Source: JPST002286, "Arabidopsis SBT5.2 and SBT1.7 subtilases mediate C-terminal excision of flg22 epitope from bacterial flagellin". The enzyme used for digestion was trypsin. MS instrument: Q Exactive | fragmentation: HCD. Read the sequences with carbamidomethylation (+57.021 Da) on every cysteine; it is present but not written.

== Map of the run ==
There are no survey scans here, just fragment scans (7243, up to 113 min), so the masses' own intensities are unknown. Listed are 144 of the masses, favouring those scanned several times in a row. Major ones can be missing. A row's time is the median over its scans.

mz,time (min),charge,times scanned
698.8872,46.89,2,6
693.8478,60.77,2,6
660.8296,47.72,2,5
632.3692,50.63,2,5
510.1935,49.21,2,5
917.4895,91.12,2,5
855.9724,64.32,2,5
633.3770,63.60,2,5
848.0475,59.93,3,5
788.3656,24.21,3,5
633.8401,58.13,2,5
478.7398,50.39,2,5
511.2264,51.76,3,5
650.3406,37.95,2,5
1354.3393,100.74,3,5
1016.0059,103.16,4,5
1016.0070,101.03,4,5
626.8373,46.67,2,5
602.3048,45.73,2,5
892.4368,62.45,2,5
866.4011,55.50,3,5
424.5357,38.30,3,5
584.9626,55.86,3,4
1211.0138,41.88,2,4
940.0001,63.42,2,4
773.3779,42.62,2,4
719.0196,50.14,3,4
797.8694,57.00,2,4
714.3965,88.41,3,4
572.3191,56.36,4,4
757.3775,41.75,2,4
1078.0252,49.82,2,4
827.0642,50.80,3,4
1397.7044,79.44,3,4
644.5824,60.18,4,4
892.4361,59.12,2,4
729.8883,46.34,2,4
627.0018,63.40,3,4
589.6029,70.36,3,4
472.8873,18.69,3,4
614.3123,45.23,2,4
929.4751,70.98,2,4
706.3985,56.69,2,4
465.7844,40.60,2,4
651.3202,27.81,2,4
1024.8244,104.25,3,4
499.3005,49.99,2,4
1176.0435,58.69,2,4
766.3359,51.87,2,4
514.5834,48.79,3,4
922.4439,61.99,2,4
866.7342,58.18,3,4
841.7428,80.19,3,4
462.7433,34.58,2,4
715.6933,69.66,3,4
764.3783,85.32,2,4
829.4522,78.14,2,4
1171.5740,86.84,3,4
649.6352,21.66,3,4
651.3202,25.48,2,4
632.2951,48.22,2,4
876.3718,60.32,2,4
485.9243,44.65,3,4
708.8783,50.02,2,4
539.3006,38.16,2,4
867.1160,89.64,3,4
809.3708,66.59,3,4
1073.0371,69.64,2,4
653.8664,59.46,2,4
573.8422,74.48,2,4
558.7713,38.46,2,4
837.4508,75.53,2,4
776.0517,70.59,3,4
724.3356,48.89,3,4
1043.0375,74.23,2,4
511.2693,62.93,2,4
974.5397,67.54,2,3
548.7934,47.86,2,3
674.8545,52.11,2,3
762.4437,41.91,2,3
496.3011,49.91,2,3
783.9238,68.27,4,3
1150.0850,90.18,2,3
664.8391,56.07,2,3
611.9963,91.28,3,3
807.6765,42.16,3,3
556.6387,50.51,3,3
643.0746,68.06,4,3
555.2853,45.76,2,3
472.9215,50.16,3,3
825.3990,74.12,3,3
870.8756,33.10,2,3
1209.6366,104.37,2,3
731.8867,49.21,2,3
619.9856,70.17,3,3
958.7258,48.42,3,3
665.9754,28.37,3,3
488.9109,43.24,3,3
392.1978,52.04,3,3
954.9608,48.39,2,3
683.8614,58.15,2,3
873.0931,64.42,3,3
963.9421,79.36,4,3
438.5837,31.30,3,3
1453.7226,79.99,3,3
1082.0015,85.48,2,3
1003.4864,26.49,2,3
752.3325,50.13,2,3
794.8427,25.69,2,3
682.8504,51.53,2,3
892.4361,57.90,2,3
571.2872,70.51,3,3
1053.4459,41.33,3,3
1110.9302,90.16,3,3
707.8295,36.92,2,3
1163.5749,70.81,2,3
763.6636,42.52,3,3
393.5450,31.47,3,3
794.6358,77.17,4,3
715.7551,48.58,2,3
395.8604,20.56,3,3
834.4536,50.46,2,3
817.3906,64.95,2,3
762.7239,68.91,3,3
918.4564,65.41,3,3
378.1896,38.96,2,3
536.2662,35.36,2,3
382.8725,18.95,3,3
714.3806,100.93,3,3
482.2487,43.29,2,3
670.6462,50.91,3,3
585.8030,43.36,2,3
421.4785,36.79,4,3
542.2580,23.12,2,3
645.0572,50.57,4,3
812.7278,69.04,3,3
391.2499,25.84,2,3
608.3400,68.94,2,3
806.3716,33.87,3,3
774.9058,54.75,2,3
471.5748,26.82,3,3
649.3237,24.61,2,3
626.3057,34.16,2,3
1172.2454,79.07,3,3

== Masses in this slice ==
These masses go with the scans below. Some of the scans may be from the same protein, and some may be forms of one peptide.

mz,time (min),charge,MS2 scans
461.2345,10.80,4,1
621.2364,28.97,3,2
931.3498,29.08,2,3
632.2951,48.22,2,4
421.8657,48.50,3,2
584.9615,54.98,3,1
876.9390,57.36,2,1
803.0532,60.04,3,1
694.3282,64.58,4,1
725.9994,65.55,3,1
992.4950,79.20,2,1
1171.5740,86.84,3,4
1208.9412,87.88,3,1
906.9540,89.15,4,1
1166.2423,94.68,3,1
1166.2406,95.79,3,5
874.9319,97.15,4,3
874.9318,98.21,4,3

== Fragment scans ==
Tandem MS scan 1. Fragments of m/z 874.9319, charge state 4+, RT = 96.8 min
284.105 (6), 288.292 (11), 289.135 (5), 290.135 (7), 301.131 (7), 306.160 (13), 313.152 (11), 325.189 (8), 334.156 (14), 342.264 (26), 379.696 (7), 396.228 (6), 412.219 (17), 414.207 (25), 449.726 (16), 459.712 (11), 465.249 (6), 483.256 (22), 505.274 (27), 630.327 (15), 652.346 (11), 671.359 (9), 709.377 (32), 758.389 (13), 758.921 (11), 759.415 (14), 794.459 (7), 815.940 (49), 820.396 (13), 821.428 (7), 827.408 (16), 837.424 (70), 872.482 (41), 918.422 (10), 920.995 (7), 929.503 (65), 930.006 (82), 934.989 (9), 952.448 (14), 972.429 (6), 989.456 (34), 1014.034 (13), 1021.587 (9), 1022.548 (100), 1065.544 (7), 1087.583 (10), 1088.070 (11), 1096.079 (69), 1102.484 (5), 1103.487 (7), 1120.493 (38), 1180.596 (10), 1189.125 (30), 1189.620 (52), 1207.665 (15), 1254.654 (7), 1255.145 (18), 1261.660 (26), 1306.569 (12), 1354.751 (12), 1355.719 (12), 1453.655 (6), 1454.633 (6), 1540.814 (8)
Best candidate: SPQVAFQCAMWFWNLNVRPVLDQGFGATTR
Match confidence: good, 95%
Other possibilities: nothing close
Protein: Endochitinase At2g43620 (At2g43620, O22841, Arabidopsis thaliana)
Peak assignments:
internal-WN: 301.13
internal-WF-28: 306.16
b3: 313.15
internal-PQV: 325.19
internal-WF: 334.16
internal-PQVA: 396.23
b4: 412.22
b5-18: 465.25
b5: 483.26
y5: 505.27
b6: 630.33
y6: 652.35
internal-PQVAFQ: 671.36
y13^2: 709.38
b7: 758.39
y14^2: 758.92
y15^2: 815.94
y8-17: 820.40
y8: 837.42
y16^2: 872.48
b8: 918.42
y17-17^2: 921.00
y17^2: 929.50
y17^2 isotope: 930.01
y9: 952.45
b9-17: 972.43
b9: 989.46
y18-17^2: 1014.03
y18^2: 1022.55
y10: 1065.54
y19^2: 1096.08
b10-18: 1102.48
b10-18 isotope: 1103.49
b10: 1120.49
y20-17^2: 1180.60
y20^2: 1189.13
y20^2 isotope: 1189.62
y21^2: 1254.65
y21^2 isotope: 1255.15
y12: 1261.66
b11: 1306.57
b12: 1453.66

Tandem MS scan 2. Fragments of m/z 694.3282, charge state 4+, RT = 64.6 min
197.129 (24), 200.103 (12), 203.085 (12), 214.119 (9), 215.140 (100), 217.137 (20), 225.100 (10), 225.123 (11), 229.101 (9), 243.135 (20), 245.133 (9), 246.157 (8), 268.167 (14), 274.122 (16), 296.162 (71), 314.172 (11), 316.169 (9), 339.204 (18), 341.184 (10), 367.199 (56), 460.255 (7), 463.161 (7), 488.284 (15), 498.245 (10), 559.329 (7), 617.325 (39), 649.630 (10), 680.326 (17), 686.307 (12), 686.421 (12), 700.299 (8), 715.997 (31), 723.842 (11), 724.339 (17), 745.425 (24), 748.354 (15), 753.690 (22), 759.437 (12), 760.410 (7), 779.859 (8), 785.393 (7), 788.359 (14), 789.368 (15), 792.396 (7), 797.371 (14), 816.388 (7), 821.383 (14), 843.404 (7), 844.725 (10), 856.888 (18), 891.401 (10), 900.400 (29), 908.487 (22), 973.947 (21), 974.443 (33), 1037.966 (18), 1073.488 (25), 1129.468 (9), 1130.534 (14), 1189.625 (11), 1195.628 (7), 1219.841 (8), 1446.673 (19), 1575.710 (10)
Best candidate: EIAAMLAQFSHESGSFCYKEEIAR
Match confidence: firm, 99%
Other possibilities: nothing close
Protein: Endochitinase At2g43620 (At2g43620, O22841, Arabidopsis thaliana) (or a close relative)
Peak assignments:
internal-AQ: 200.10
internal-AM: 203.09
a2: 215.14
internal-ML-28: 217.14
internal-SH: 225.10
b2-18: 225.12
b2: 243.14
internal-ML: 245.13
y2: 246.16
internal-AAM: 274.12
b3-18: 296.16
b3: 314.17
internal-AML: 316.17
b4-18: 367.20
internal-LAQF: 460.26
y4: 488.28
b5-18: 498.25
y5: 617.33
y16^3: 649.63
y11^2: 680.33
y18^3: 716.00
y12^2: 723.84
y12^2 isotope: 724.34
y6: 745.43
y19^3: 753.69
y13-17^2: 779.86
y13^2: 788.36
y20^3: 797.37
y22^3: 844.73
y14^2: 856.89
y15-18^2: 891.40
y15^2: 900.40
y7: 908.49
y16^2: 973.95
y16^2 isotope: 974.44
y17^2: 1037.97
y18^2: 1073.49
y12: 1446.67
y13: 1575.71

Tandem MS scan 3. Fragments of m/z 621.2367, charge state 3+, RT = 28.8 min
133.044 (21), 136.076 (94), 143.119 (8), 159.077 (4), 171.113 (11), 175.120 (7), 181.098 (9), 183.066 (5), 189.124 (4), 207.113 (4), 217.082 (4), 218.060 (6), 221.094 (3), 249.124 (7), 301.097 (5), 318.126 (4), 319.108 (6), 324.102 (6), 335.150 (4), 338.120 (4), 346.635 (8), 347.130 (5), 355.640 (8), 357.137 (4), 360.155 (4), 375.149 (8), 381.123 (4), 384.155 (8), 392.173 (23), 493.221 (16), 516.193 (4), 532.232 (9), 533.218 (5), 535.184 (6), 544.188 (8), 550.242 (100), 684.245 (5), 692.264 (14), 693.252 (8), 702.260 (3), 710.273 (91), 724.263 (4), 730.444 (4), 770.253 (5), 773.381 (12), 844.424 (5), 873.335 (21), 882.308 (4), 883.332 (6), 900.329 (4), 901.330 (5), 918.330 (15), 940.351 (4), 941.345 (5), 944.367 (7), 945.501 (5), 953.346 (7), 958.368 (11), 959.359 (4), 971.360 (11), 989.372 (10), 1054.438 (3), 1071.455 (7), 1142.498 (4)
Best candidate: YGYCGTTDAYCGTGCR
Match confidence: firm, 99%
Other possibilities: nothing close
Protein: Endochitinase At2g43620 (At2g43620, O22841, Arabidopsis thaliana)
Peak assignments:
immonium C(cam): 133.04
immonium Y: 136.08
internal-GT: 159.08
y1: 175.12
internal-TD: 217.08
internal-CG: 218.06
b2: 221.09
internal-CGT-18: 301.10
y2-17: 318.13
internal-CGT: 319.11
internal-YC: 324.10
y2: 335.15
y6-18^2: 346.64
y6-17^2: 347.13
y6^2: 355.64
y3-17: 375.15
internal-GYC: 381.12
b3: 384.16
y3: 392.17
y4: 493.22
a4: 516.19
y5-18: 532.23
y5-17: 533.22
b4: 544.19
y5: 550.24
b6-18: 684.25
y6-18: 692.26
y6-17: 693.25
b6: 702.26
y6: 710.27
y7: 873.34
b8-18: 900.33
b8: 918.33
y8: 944.37
b9-18: 971.36
b9: 989.37

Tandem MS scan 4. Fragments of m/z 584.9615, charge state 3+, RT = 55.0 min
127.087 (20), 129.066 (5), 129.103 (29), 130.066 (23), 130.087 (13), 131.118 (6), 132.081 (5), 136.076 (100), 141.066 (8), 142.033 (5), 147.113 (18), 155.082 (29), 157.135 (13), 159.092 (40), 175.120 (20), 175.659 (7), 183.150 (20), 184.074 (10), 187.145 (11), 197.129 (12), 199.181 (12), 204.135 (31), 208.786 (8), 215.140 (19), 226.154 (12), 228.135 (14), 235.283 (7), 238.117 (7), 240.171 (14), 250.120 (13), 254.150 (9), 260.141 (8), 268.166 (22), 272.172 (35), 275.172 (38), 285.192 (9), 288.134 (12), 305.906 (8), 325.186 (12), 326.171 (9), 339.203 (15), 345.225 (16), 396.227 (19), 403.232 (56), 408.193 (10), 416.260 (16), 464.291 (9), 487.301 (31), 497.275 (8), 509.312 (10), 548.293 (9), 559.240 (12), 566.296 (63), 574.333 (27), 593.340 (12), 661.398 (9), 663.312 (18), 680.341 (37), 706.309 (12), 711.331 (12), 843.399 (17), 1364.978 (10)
Best candidate: GPIQITWNYNYGAAGK
Match confidence: firm, 99%
Other possibilities: nothing close
Protein: Endochitinase At2g43620 (At2g43620, O22841, Arabidopsis thaliana) (or a close relative)
Peak assignments:
a2: 127.09
internal-GA: 129.07
y1-18: 129.10
y1-17: 130.09
immonium Y: 136.08
y1: 147.11
b2: 155.08
immonium W: 159.09
internal-IT-28: 187.15
internal-IT-18: 197.13
y2: 204.14
internal-IT: 215.14
a3: 240.17
internal-TW-28: 260.14
b3: 268.17
y3: 275.17
internal-TW: 288.13
internal-PIQ: 339.20
b4: 396.23
y5: 403.23
b5: 509.31
y6: 566.30
y7-17: 663.31
y7: 680.34
y8: 843.40

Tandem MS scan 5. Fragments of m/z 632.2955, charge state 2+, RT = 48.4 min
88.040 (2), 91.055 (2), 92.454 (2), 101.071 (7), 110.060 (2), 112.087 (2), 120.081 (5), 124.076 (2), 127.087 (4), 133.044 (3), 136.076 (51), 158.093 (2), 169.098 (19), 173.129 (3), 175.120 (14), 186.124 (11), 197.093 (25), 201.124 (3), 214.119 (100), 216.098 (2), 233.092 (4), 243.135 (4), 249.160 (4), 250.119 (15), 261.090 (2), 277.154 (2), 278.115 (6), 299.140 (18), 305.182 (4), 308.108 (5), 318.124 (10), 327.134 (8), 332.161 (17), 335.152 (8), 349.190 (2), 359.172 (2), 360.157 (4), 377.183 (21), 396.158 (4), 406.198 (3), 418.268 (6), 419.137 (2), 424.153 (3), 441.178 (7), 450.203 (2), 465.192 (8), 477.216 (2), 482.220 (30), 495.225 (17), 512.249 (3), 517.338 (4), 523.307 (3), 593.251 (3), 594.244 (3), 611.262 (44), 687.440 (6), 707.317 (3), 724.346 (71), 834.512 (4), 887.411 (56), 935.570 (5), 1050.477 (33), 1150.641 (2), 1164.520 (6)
Best candidate: VNYYLEFCR
Match confidence: firm, 99%
Other possibilities: nothing close
Protein: Endochitinase At2g43620 (At2g43620, O22841, Arabidopsis thaliana)
Peak assignments:
immonium R-17: 112.09
immonium F: 120.08
immonium C(cam): 133.04
immonium Y: 136.08
y1-17: 158.09
y1: 175.12
a2: 186.12
b2-17: 197.09
b2: 214.12
internal-LE: 243.14
internal-YL-28: 249.16
internal-NY-28: 250.12
internal-YL: 277.15
internal-NY: 278.12
internal-YY-28: 299.14
internal-FC: 308.11
y2-17: 318.12
internal-YY: 327.13
y2: 335.15
a3: 349.19
b3-18: 359.17
b3-17: 360.16
b3: 377.18
internal-YLE: 406.20
internal-NYY: 441.18
y3-17: 465.19
y3: 482.22
y4-18: 593.25
y4: 611.26
y5-17: 707.32
y5: 724.35
y6: 887.41
y7: 1050.48
y8: 1164.52
Likely co-fragmented peptide: ISQTFGLVIGTK, 2+, precursor 632.37. Ions: b2 201.12, y3 305.18, y4 418.27, y5 517.34, y7 687.44, y8 834.51

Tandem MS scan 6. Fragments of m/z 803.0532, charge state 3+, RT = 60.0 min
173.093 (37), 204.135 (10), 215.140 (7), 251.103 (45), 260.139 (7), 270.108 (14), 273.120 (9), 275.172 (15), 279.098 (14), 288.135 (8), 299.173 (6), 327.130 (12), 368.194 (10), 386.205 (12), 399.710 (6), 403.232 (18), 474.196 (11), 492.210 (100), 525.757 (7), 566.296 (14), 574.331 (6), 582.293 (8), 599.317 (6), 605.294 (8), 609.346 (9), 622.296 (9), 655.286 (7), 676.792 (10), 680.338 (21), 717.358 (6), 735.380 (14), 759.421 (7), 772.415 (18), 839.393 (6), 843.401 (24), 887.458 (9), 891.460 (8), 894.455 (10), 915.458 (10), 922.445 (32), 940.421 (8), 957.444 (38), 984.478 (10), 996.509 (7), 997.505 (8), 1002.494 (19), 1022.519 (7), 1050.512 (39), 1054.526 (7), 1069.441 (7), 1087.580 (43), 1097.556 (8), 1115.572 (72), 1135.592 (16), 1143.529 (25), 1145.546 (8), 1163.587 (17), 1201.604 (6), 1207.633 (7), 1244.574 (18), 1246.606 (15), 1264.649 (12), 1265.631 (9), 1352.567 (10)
Relative to scan 4, this peptide measures about 654.28 Da heavier. The peaks in common include scan 4's y2, y3, y5, y6, y7 and y8. Shifted by that mass: scan 4's b3 to 922.45 (b8 here), b4 to 1050.51 (b9 here), b5 to 1163.59 (b10 here).
Best candidate: DYYGRGPIQITWNYNYGAAGK
Match confidence: firm, 99%
Other possibilities: nothing close
Protein: Endochitinase At2g43620 (At2g43620, O22841, Arabidopsis thaliana)
Peak assignments:
y2: 204.14
internal-IT: 215.14
a2: 251.10
internal-TW-28: 260.14
y3: 275.17
b2: 279.10
internal-TW: 288.14
y5-17: 386.21
y5: 403.23
b9^2: 525.76
y6: 566.30
b10^2: 582.29
b5: 655.29
y7: 680.34
y8: 843.40
a8: 894.46
b8: 922.45
y9-17: 940.42
y9: 957.44
b9: 1050.51
a10: 1135.59
y10: 1143.53
b10: 1163.59
y11: 1244.57

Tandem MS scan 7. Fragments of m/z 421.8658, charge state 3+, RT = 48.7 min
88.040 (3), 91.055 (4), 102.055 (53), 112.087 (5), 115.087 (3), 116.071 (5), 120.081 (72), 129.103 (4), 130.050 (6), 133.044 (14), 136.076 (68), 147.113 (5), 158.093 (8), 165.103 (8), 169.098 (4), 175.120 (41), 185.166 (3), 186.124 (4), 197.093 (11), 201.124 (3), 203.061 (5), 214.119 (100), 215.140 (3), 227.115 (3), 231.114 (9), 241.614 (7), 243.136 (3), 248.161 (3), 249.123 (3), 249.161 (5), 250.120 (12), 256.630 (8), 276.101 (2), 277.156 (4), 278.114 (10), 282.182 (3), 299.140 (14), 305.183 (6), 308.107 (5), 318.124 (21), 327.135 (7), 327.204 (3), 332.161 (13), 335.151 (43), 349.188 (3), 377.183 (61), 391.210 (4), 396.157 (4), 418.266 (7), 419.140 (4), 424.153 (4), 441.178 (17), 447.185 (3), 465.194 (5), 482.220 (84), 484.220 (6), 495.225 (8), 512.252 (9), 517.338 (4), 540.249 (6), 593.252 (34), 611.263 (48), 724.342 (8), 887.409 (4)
Same neutral mass as scan 5, in a different charge state and at about the same time. Shared peaks include scan 5's b2, b3, y1, y2, y3, y4, y5 and y6.
Best candidate: VNYYLEFCR
Match confidence: firm, 99%
Other possibilities: nothing close
Protein: Endochitinase At2g43620 (At2g43620, O22841, Arabidopsis thaliana)
Peak assignments:
immonium E: 102.06
immonium R-17: 112.09
immonium F: 120.08
immonium C(cam): 133.04
immonium Y: 136.08
y1-17: 158.09
y1: 175.12
a2: 186.12
b2-17: 197.09
b2: 214.12
internal-LE-28: 215.14
y3^2: 241.61
internal-LE: 243.14
internal-YL-28: 249.16
internal-NY-28: 250.12
internal-YL: 277.16
internal-NY: 278.11
internal-YY-28: 299.14
internal-FC: 308.11
y2-17: 318.12
internal-YY: 327.14
y2: 335.15
a3: 349.19
b3: 377.18
internal-NYY: 441.18
y3-17: 465.19
y3: 482.22
a4: 512.25
b4: 540.25
y4-18: 593.25
y4: 611.26
y5: 724.34
y6: 887.41

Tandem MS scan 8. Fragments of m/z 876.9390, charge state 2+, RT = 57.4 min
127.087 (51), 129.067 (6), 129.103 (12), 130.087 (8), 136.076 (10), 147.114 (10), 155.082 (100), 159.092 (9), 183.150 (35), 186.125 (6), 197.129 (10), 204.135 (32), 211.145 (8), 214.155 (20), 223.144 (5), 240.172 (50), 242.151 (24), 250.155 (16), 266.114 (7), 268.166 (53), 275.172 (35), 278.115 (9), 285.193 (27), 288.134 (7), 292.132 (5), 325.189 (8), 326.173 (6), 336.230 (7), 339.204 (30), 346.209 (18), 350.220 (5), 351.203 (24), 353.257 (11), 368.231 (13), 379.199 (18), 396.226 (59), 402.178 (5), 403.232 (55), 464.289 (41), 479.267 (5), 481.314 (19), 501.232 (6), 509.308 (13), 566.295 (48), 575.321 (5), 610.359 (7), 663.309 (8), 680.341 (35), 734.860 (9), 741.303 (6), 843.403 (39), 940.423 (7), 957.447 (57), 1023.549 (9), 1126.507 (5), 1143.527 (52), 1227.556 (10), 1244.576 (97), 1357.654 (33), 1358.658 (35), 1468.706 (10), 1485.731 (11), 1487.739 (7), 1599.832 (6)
The same neutral mass as scan 4, in a different charge state, but 2 min later. The peaks in common include that scan's b5, y1, y2, y3, y5, y6, y7 and y8.
Best candidate: GPIQITWNYNYGAAGK
Match confidence: firm, 99%
Other possibilities: nothing close
Protein: Endochitinase At2g43620 (At2g43620, O22841, Arabidopsis thaliana) (or a close relative)
Peak assignments:
a2: 127.09
internal-GA: 129.07
y1-18: 129.10
y1-17: 130.09
immonium Y: 136.08
y1: 147.11
b2: 155.08
immonium W: 159.09
internal-PI-28: 183.15
y2-18: 186.13
y2: 204.14
internal-PI: 211.15
internal-IQ-28: 214.16
a3: 240.17
internal-IQ: 242.15
b3-18: 250.16
b3: 268.17
y3: 275.17
internal-NY: 278.12
internal-TW: 288.13
internal-YGA: 292.13
internal-PIQ: 339.20
y4: 346.21
a4: 368.23
b4-17: 379.20
b4: 396.23
internal-TWN: 402.18
y5: 403.23
a5: 481.31
b5: 509.31
y6: 566.30
b6: 610.36
y7-17: 663.31
y7: 680.34
y8: 843.40
y9-17: 940.42
y9: 957.45
y10-17: 1126.51
y10: 1143.53
y11-17: 1227.56
y11: 1244.58
y12: 1357.65
y12 isotope: 1358.66
y13: 1485.73

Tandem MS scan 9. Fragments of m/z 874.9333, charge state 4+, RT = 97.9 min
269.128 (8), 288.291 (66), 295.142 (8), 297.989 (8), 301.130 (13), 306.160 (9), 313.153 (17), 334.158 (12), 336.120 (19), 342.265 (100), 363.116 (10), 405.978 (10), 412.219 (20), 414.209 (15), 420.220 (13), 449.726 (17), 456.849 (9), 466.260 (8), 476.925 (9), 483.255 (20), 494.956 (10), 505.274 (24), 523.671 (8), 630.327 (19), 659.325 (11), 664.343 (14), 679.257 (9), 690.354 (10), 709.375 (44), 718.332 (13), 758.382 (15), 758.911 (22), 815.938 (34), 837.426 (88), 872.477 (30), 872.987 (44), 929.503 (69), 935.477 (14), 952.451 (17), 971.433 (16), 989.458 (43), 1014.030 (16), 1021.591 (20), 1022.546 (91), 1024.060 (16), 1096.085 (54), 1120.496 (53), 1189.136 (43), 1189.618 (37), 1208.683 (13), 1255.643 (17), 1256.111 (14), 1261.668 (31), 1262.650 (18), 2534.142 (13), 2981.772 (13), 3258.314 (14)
The same precursor as scan 1. Shared peaks include that scan's y12, y14^2, y15^2, y16^2, y17^2, y18^2, y19^2 and y20^2.
Best candidate: SPQVAFQCAMWFWNLNVRPVLDQGFGATTR
Match confidence: firm, 98%
Other possibilities: nothing close
Protein: Endochitinase At2g43620 (At2g43620, O22841, Arabidopsis thaliana)
Peak assignments:
b3-18: 295.14
internal-WN: 301.13
internal-WF-28: 306.16
b3: 313.15
internal-WF: 334.16
internal-CAM: 363.12
b4: 412.22
b5: 483.26
y5: 505.27
b6: 630.33
y7: 709.38
b7: 758.38
y14^2: 758.91
y15^2: 815.94
y8: 837.43
y16^2: 872.48
y17^2: 929.50
y9: 952.45
b9-18: 971.43
b9: 989.46
y18-17^2: 1014.03
y18^2: 1022.55
y19^2: 1096.09
b10: 1120.50
y20^2: 1189.14
y12: 1261.67

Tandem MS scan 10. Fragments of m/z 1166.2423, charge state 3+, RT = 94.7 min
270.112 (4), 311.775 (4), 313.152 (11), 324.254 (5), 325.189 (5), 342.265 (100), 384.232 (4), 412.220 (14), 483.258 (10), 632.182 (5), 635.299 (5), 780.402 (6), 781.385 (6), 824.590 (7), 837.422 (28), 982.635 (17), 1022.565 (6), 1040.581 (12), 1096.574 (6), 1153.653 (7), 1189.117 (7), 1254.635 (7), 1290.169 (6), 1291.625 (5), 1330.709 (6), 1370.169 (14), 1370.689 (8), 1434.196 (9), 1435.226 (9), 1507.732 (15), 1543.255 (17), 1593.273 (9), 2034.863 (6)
Same neutral mass as scan 9, in a different charge state, but 3 min earlier. Recurring here: that scan's b3, b4, b5, y8 and y20^2.
Best candidate: SPQVAFQCAMWFWNLNVRPVLDQGFGATTR
Match confidence: good, 90%
Other possibilities: nothing close
Protein: Endochitinase At2g43620 (At2g43620, O22841, Arabidopsis thaliana)
Peak assignments:
b3: 313.15
internal-PQV: 325.19
b4: 412.22
b5: 483.26
y8: 837.42
y20^2: 1189.12
y21^2: 1254.64
y22^2: 1290.17
y23^2: 1370.17
y24^2: 1434.20
y25^2: 1507.73
y26^2: 1543.26

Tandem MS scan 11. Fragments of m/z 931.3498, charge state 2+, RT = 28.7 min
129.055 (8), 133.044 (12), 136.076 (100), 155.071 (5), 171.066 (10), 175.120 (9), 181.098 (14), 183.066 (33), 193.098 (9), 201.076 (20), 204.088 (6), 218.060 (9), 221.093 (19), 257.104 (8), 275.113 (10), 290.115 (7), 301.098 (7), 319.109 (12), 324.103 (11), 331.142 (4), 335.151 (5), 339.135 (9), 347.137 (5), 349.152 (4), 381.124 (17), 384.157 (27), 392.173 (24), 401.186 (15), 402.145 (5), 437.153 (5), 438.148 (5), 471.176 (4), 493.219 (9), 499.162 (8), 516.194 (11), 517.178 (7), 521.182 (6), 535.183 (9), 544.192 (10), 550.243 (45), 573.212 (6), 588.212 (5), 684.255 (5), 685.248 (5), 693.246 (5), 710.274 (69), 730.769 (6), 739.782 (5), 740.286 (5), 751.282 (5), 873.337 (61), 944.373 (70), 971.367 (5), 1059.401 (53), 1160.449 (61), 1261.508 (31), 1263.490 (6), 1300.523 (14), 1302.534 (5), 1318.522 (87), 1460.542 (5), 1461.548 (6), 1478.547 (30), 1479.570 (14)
The same neutral mass as scan 3, in a different charge state and at about the same time. Shared peaks include scan 3's y1, y2, y3, y4, y5, y6, y7 and y8.
Best candidate: YGYCGTTDAYCGTGCR
Match confidence: firm, 99%
Other possibilities: nothing close
Protein: Endochitinase At2g43620 (At2g43620, O22841, Arabidopsis thaliana)
Peak assignments:
immonium C(cam): 133.04
immonium Y: 136.08
y1: 175.12
a2: 193.10
internal-CG: 218.06
b2: 221.09
internal-CGT-18: 301.10
internal-CGT: 319.11
internal-YC: 324.10
y2: 335.15
internal-GYC: 381.12
b3: 384.16
y3: 392.17
internal-GYCG: 438.15
y4: 493.22
a4: 516.19
b4: 544.19
y5: 550.24
y6-17: 693.25
y6: 710.27
y13-18^2: 730.77
y13^2: 739.78
y13^2 isotope: 740.29
y7: 873.34
y8: 944.37
b9-18: 971.37
y9: 1059.40
y10: 1160.45
y11: 1261.51
y12: 1318.52
y13-18: 1460.54
y13-18 isotope: 1461.55
y13: 1478.55

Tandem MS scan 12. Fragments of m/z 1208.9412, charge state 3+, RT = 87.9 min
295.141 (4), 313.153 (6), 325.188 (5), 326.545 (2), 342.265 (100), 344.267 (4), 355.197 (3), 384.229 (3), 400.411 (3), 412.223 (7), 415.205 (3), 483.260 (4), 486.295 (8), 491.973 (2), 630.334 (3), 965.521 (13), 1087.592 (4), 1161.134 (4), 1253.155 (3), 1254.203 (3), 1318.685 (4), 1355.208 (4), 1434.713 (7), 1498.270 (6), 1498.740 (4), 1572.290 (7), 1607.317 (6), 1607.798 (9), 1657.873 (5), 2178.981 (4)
Against scan 10, the neutral mass is about 128.10 Da heavier. Recurring here: that scan's b3, b4 and b5. Shifted by that mass, divided by the ion's charge: scan 10's y8 to 965.52 (y9 here), y20^2 to 1253.16 (y21^2 here), y21^2 to 1318.69 (y22^2 here), y24^2 to 1498.27 (y25^2 here), y26^2 to 1607.32 (y27^2 here).
Best candidate: SPQVAFQCAMWFWNLNVRPVLDQGFGATTRK
Match confidence: tentative, 60%
Other possibilities: something else (tentative, 40%)
Protein: Endochitinase At2g43620 (At2g43620, O22841, Arabidopsis thaliana), if the peptide is right
Peak assignments:
b3-18: 295.14
b3: 313.15
internal-PQV: 325.19
a4: 384.23
b4: 412.22
b5: 483.26
b6: 630.33
y9: 965.52
y21^2: 1253.16
y22^2: 1318.69
y25^2: 1498.27
y27^2: 1607.32

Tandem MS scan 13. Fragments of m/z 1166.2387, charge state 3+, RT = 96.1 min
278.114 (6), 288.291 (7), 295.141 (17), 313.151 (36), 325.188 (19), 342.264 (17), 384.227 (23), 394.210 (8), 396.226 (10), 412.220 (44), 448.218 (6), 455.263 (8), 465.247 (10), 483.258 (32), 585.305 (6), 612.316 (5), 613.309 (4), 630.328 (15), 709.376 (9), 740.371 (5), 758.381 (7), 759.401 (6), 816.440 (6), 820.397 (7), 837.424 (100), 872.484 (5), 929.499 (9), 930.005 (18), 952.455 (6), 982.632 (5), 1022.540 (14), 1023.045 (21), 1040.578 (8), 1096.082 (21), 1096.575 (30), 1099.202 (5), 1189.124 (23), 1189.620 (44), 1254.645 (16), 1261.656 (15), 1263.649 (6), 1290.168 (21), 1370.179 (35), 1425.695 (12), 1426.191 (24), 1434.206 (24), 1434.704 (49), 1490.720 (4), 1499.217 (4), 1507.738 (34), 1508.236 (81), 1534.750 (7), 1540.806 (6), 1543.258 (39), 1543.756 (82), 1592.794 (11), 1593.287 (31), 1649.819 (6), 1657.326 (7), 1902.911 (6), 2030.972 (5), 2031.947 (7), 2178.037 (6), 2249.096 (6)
Same neutral mass as scan 1, in a different charge state. The peaks in common include scan 1's y9, y12, y16^2, y17^2, y18^2, y19^2, y20^2 and y21^2.
Best candidate: SPQVAFQCAMWFWNLNVRPVLDQGFGATTR
Match confidence: firm, 99%
Other possibilities: nothing close
Protein: Endochitinase At2g43620 (At2g43620, O22841, Arabidopsis thaliana)
Peak assignments:
b3-18: 295.14
b3: 313.15
internal-PQV: 325.19
a4: 384.23
b4-18: 394.21
internal-PQVA: 396.23
b4: 412.22
a5: 455.26
b5-18: 465.25
b5: 483.26
b6-18: 612.32
b6-17: 613.31
b6: 630.33
y7: 709.38
b7-18: 740.37
b7: 758.38
y8-17: 820.40
y8: 837.42
y16^2: 872.48
y17^2: 929.50
y17^2 isotope: 930.01
y9: 952.46
y18^2: 1022.54
y18^2 isotope: 1023.05
y19^2: 1096.08
y19^2 isotope: 1096.58
y20^2: 1189.12
y20^2 isotope: 1189.62
y21^2: 1254.65
y12: 1261.66
y22^2: 1290.17
y23^2: 1370.18
y24-17^2: 1425.70
y24-17^2 isotope: 1426.19
y24^2: 1434.21
y24^2 isotope: 1434.70
y25-17^2: 1499.22
y25^2: 1507.74
y25^2 isotope: 1508.24
y26-17^2: 1534.75
y26^2: 1543.26
y26^2 isotope: 1543.76
y27^2: 1592.79
y27^2 isotope: 1593.29

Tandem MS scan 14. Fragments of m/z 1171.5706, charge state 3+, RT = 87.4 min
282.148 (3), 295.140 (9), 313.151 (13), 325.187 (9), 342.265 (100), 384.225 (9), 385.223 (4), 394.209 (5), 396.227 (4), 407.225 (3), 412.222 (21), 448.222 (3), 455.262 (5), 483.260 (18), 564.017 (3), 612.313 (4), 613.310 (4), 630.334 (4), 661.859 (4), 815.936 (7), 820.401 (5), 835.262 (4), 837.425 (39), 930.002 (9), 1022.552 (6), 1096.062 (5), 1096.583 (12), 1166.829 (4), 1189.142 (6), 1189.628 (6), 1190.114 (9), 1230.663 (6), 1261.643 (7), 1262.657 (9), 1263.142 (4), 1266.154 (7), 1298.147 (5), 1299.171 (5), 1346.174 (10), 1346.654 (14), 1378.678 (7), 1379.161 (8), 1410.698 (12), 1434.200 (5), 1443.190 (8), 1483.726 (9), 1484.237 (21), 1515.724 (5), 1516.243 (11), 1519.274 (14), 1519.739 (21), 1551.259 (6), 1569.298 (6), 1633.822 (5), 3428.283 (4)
Against scan 10, the neutral mass is about 15.98 Da heavier. Shared peaks include that scan's b3, b4, b5 and y8. Shifted by that mass, divided by the ion's charge: that scan's y22^2 to 1298.15, y25^2 to 1515.72, y26^2 to 1551.26.
Best candidate: SPQVAFQCAM[+15.9949]WFWNLNVRPVLDQGFGATTR
Match confidence: good, 90%
Other possibilities: nothing close
Protein: Endochitinase At2g43620 (At2g43620, O22841, Arabidopsis thaliana)
Peak assignments:
b3-18: 295.14
b3: 313.15
internal-PQV: 325.19
a4: 384.23
b4-18: 394.21
internal-PQVA: 396.23
b4: 412.22
a5: 455.26
b5: 483.26
b6-18: 612.31
b6-17: 613.31
b6: 630.33
y15^2: 815.94
y8-17: 820.40
y8: 837.43
y18^2: 1022.55
y19^2: 1096.06
y12: 1261.64
y12 isotope: 1262.66
y22-64^2: 1266.15
y22^2: 1298.15
y25-64^2: 1483.73
y25-64^2 isotope: 1484.24
y25^2: 1515.72
y26^2: 1551.26

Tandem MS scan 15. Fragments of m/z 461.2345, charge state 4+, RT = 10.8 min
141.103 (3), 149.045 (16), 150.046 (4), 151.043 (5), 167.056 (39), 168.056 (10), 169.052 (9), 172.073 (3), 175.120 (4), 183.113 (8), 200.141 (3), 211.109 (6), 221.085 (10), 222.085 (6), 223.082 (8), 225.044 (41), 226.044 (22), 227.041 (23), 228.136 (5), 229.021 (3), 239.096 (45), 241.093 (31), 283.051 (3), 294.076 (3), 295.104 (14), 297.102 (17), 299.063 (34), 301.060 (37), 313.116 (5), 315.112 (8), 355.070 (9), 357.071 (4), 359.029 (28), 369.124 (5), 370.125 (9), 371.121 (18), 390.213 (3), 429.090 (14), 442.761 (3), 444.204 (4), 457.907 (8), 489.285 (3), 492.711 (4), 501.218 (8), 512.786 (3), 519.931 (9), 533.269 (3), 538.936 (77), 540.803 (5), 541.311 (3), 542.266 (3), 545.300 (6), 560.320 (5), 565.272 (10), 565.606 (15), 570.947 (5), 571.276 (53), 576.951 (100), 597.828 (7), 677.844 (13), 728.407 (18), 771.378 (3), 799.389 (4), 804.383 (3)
Best candidate: INGGECNGRRPAAVQSR
Match confidence: firm, 99%
Other possibilities: nothing close
Protein: Endochitinase At2g43620 (At2g43620, O22841, Arabidopsis thaliana)
Peak assignments:
y1: 175.12
a2: 200.14
b2-17: 211.11
b2: 228.14
y3: 390.21
y8^2: 442.76
y12^3: 457.91
y4: 489.29
y14^3: 519.93
y15^3: 538.94
y10-17^2: 540.80
y5: 560.32
y16^3: 576.95
y11-17^2: 597.83
y12-17^2: 677.84
y7: 728.41
y15-17^2: 799.39

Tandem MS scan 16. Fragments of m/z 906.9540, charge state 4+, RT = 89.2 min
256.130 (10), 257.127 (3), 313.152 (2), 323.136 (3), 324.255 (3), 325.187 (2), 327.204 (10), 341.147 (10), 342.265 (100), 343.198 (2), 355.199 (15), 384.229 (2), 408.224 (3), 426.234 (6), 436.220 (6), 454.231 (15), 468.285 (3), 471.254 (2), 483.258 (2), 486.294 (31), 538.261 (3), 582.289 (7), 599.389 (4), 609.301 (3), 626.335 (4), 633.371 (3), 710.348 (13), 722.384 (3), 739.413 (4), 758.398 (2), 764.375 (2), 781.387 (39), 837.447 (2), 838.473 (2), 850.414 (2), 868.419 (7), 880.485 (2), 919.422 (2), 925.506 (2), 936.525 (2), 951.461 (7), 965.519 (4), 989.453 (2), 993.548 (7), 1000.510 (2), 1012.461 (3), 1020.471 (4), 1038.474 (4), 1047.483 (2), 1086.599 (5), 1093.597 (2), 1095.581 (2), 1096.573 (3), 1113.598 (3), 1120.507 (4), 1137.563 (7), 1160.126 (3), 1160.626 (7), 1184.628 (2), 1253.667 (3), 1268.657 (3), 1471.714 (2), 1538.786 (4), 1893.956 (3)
Compared with scan 10, the neutral mass is about 128.08 Da heavier. Recurring here: that scan's b3 and b5. Shifted by that mass: scan 10's y8 to 965.52 (y9 here).
Best candidate: SPQVAFQCAMWFWNLNVRPVLDQGFGATTRK
Match confidence: good, 90%
Other possibilities: nothing close
Protein: Endochitinase At2g43620 (At2g43620, O22841, Arabidopsis thaliana)
Peak assignments:
b3: 313.15
b5: 483.26
y6: 633.37
b7: 758.40
y8: 837.45
y17^2: 936.53
y9: 965.52
b9: 989.45
y18^2: 993.55
y19^2: 1086.60
b10: 1120.51
y20^2: 1160.13
y20^2 isotope: 1160.63

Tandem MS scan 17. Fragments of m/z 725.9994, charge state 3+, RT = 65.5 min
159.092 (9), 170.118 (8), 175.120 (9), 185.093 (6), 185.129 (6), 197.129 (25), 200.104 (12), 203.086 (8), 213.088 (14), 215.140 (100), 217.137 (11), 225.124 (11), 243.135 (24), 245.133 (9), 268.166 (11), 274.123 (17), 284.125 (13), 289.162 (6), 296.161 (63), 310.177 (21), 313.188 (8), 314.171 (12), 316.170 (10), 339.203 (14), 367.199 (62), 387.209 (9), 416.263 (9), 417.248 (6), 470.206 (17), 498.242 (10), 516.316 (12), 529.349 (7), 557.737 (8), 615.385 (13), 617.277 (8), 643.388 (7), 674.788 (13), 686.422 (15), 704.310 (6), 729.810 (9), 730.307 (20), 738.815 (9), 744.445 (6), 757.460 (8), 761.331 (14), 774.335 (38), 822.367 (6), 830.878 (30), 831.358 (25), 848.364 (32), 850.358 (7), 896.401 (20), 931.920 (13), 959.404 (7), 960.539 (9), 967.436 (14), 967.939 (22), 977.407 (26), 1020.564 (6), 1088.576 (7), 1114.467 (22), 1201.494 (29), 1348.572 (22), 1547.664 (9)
Relative to scan 2, this peptide measures about 598.31 Da lighter. The peaks in common include that scan's b2 and b3. Shifted by that mass, divided by the ion's charge: that scan's y7 to 310.18 (y2 here), y12 to 848.36 (y7 here), y13 to 977.41 (y8 here), y14^2 to 557.74 (y9^2 here), y16^2 to 674.79 (y11^2 here).
Best candidate: EIAAMLAQFSHESGSFCYK
Match confidence: firm, 99%
Other possibilities: nothing close
Protein: Endochitinase At2g43620 (At2g43620, O22841, Arabidopsis thaliana) (or a close relative)
Peak assignments:
internal-IA: 185.13
internal-AQ: 200.10
internal-AM: 203.09
a2: 215.14
internal-ML-28: 217.14
b2-18: 225.12
b2: 243.14
internal-ML: 245.13
internal-AAM: 274.12
b3-18: 296.16
y2: 310.18
internal-LAQ: 313.19
b3: 314.17
internal-AML: 316.17
b4-18: 367.20
internal-IAAM: 387.21
y3: 470.21
b5-18: 498.24
y9^2: 557.74
y4: 617.28
y11^2: 674.79
y5: 704.31
y12-18^2: 729.81
y12-17^2: 730.31
y12^2: 738.82
y6: 761.33
y13^2: 774.34
y14-17^2: 822.37
y14^2: 830.88
y7: 848.36
y15^2: 896.40
y16^2: 931.92
y8-18: 959.40
y17^2: 967.44
y17^2 isotope: 967.94
y8: 977.41
y9: 1114.47
y10: 1201.49
y11: 1348.57
y13: 1547.66

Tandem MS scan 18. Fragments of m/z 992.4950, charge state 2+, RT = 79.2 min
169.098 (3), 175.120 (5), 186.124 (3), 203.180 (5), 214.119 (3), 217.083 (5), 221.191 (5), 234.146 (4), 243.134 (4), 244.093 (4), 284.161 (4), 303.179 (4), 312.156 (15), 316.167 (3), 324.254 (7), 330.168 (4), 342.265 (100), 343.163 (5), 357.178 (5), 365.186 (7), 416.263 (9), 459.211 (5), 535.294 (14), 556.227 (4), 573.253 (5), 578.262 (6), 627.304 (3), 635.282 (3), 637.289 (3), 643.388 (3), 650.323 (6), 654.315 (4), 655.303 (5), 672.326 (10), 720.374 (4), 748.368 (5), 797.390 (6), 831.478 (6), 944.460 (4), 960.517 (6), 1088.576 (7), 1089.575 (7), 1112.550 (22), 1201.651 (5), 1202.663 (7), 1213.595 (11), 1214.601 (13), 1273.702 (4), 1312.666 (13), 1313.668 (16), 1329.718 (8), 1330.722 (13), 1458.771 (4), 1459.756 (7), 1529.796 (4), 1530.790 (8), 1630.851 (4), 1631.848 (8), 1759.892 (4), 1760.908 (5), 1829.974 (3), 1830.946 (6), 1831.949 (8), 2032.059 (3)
Best candidate: DTIENVVTPAFFDGIMSK
Match confidence: firm, 99%
Other possibilities: nothing close
Protein: Endochitinase At2g43620 (At2g43620, O22841, Arabidopsis thaliana)
Peak assignments:
b2: 217.08
y2: 234.15
b3-18: 312.16
internal-PAF: 316.17
b3: 330.17
internal-ENV: 343.16
internal-IEN: 357.18
y3: 365.19
b4: 459.21
y5: 535.29
b5-17: 556.23
b5: 573.25
internal-PAFFD: 578.26
internal-PAFFDG: 635.28
y6: 650.32
b6-18: 654.32
b6-17: 655.30
b6: 672.33
y7: 797.39
y8: 944.46
y10: 1112.55
y11: 1213.60
y11 isotope: 1214.60
y12: 1312.67
y12 isotope: 1313.67

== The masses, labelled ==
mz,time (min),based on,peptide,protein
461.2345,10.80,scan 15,INGGECNGRRPAAVQSR,At2g43620
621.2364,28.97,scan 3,YGYCGTTDAYCGTGCR,At2g43620
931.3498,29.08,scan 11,YGYCGTTDAYCGTGCR,At2g43620
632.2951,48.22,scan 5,VNYYLEFCR,At2g43620
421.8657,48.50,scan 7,VNYYLEFCR,At2g43620
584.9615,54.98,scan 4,GPIQITWNYNYGAAGK,At2g43620 (or a close relative)
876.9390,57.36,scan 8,GPIQITWNYNYGAAGK,At2g43620 (or a close relative)
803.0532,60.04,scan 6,DYYGRGPIQITWNYNYGAAGK,At2g43620
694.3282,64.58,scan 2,EIAAMLAQFSHESGSFCYKEEIAR,At2g43620 (or a close relative)
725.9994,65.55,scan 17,EIAAMLAQFSHESGSFCYK,At2g43620 (or a close relative)
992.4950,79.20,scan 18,DTIENVVTPAFFDGIMSK,At2g43620
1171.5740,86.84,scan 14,SPQVAFQCAM[+15.9949]WFWNLNVRPVLDQGFGATTR,At2g43620
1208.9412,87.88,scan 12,SPQVAFQCAMWFWNLNVRPVLDQGFGATTRK (uncertain),"At2g43620, if the peptide is right"
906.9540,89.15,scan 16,SPQVAFQCAMWFWNLNVRPVLDQGFGATTRK,At2g43620
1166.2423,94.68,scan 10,SPQVAFQCAMWFWNLNVRPVLDQGFGATTR,At2g43620
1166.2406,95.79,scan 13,SPQVAFQCAMWFWNLNVRPVLDQGFGATTR,At2g43620
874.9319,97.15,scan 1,SPQVAFQCAMWFWNLNVRPVLDQGFGATTR,At2g43620
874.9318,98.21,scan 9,SPQVAFQCAMWFWNLNVRPVLDQGFGATTR,At2g43620

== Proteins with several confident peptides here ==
- Scans 1, 2, 3, 4, 5, 6, 7, 8, 9, 10, 11, 13, 14, 15, 16, 17 and 18: 10 peptides of Endochitinase At2g43620 (At2g43620, O22841, Arabidopsis thaliana). These scans cover residues 45-60, 88-105, 139-162, 179-199 and 215-271 of its 283 residues. 3 of the peptides could also come from a close relative. Scan 12 may belong here too.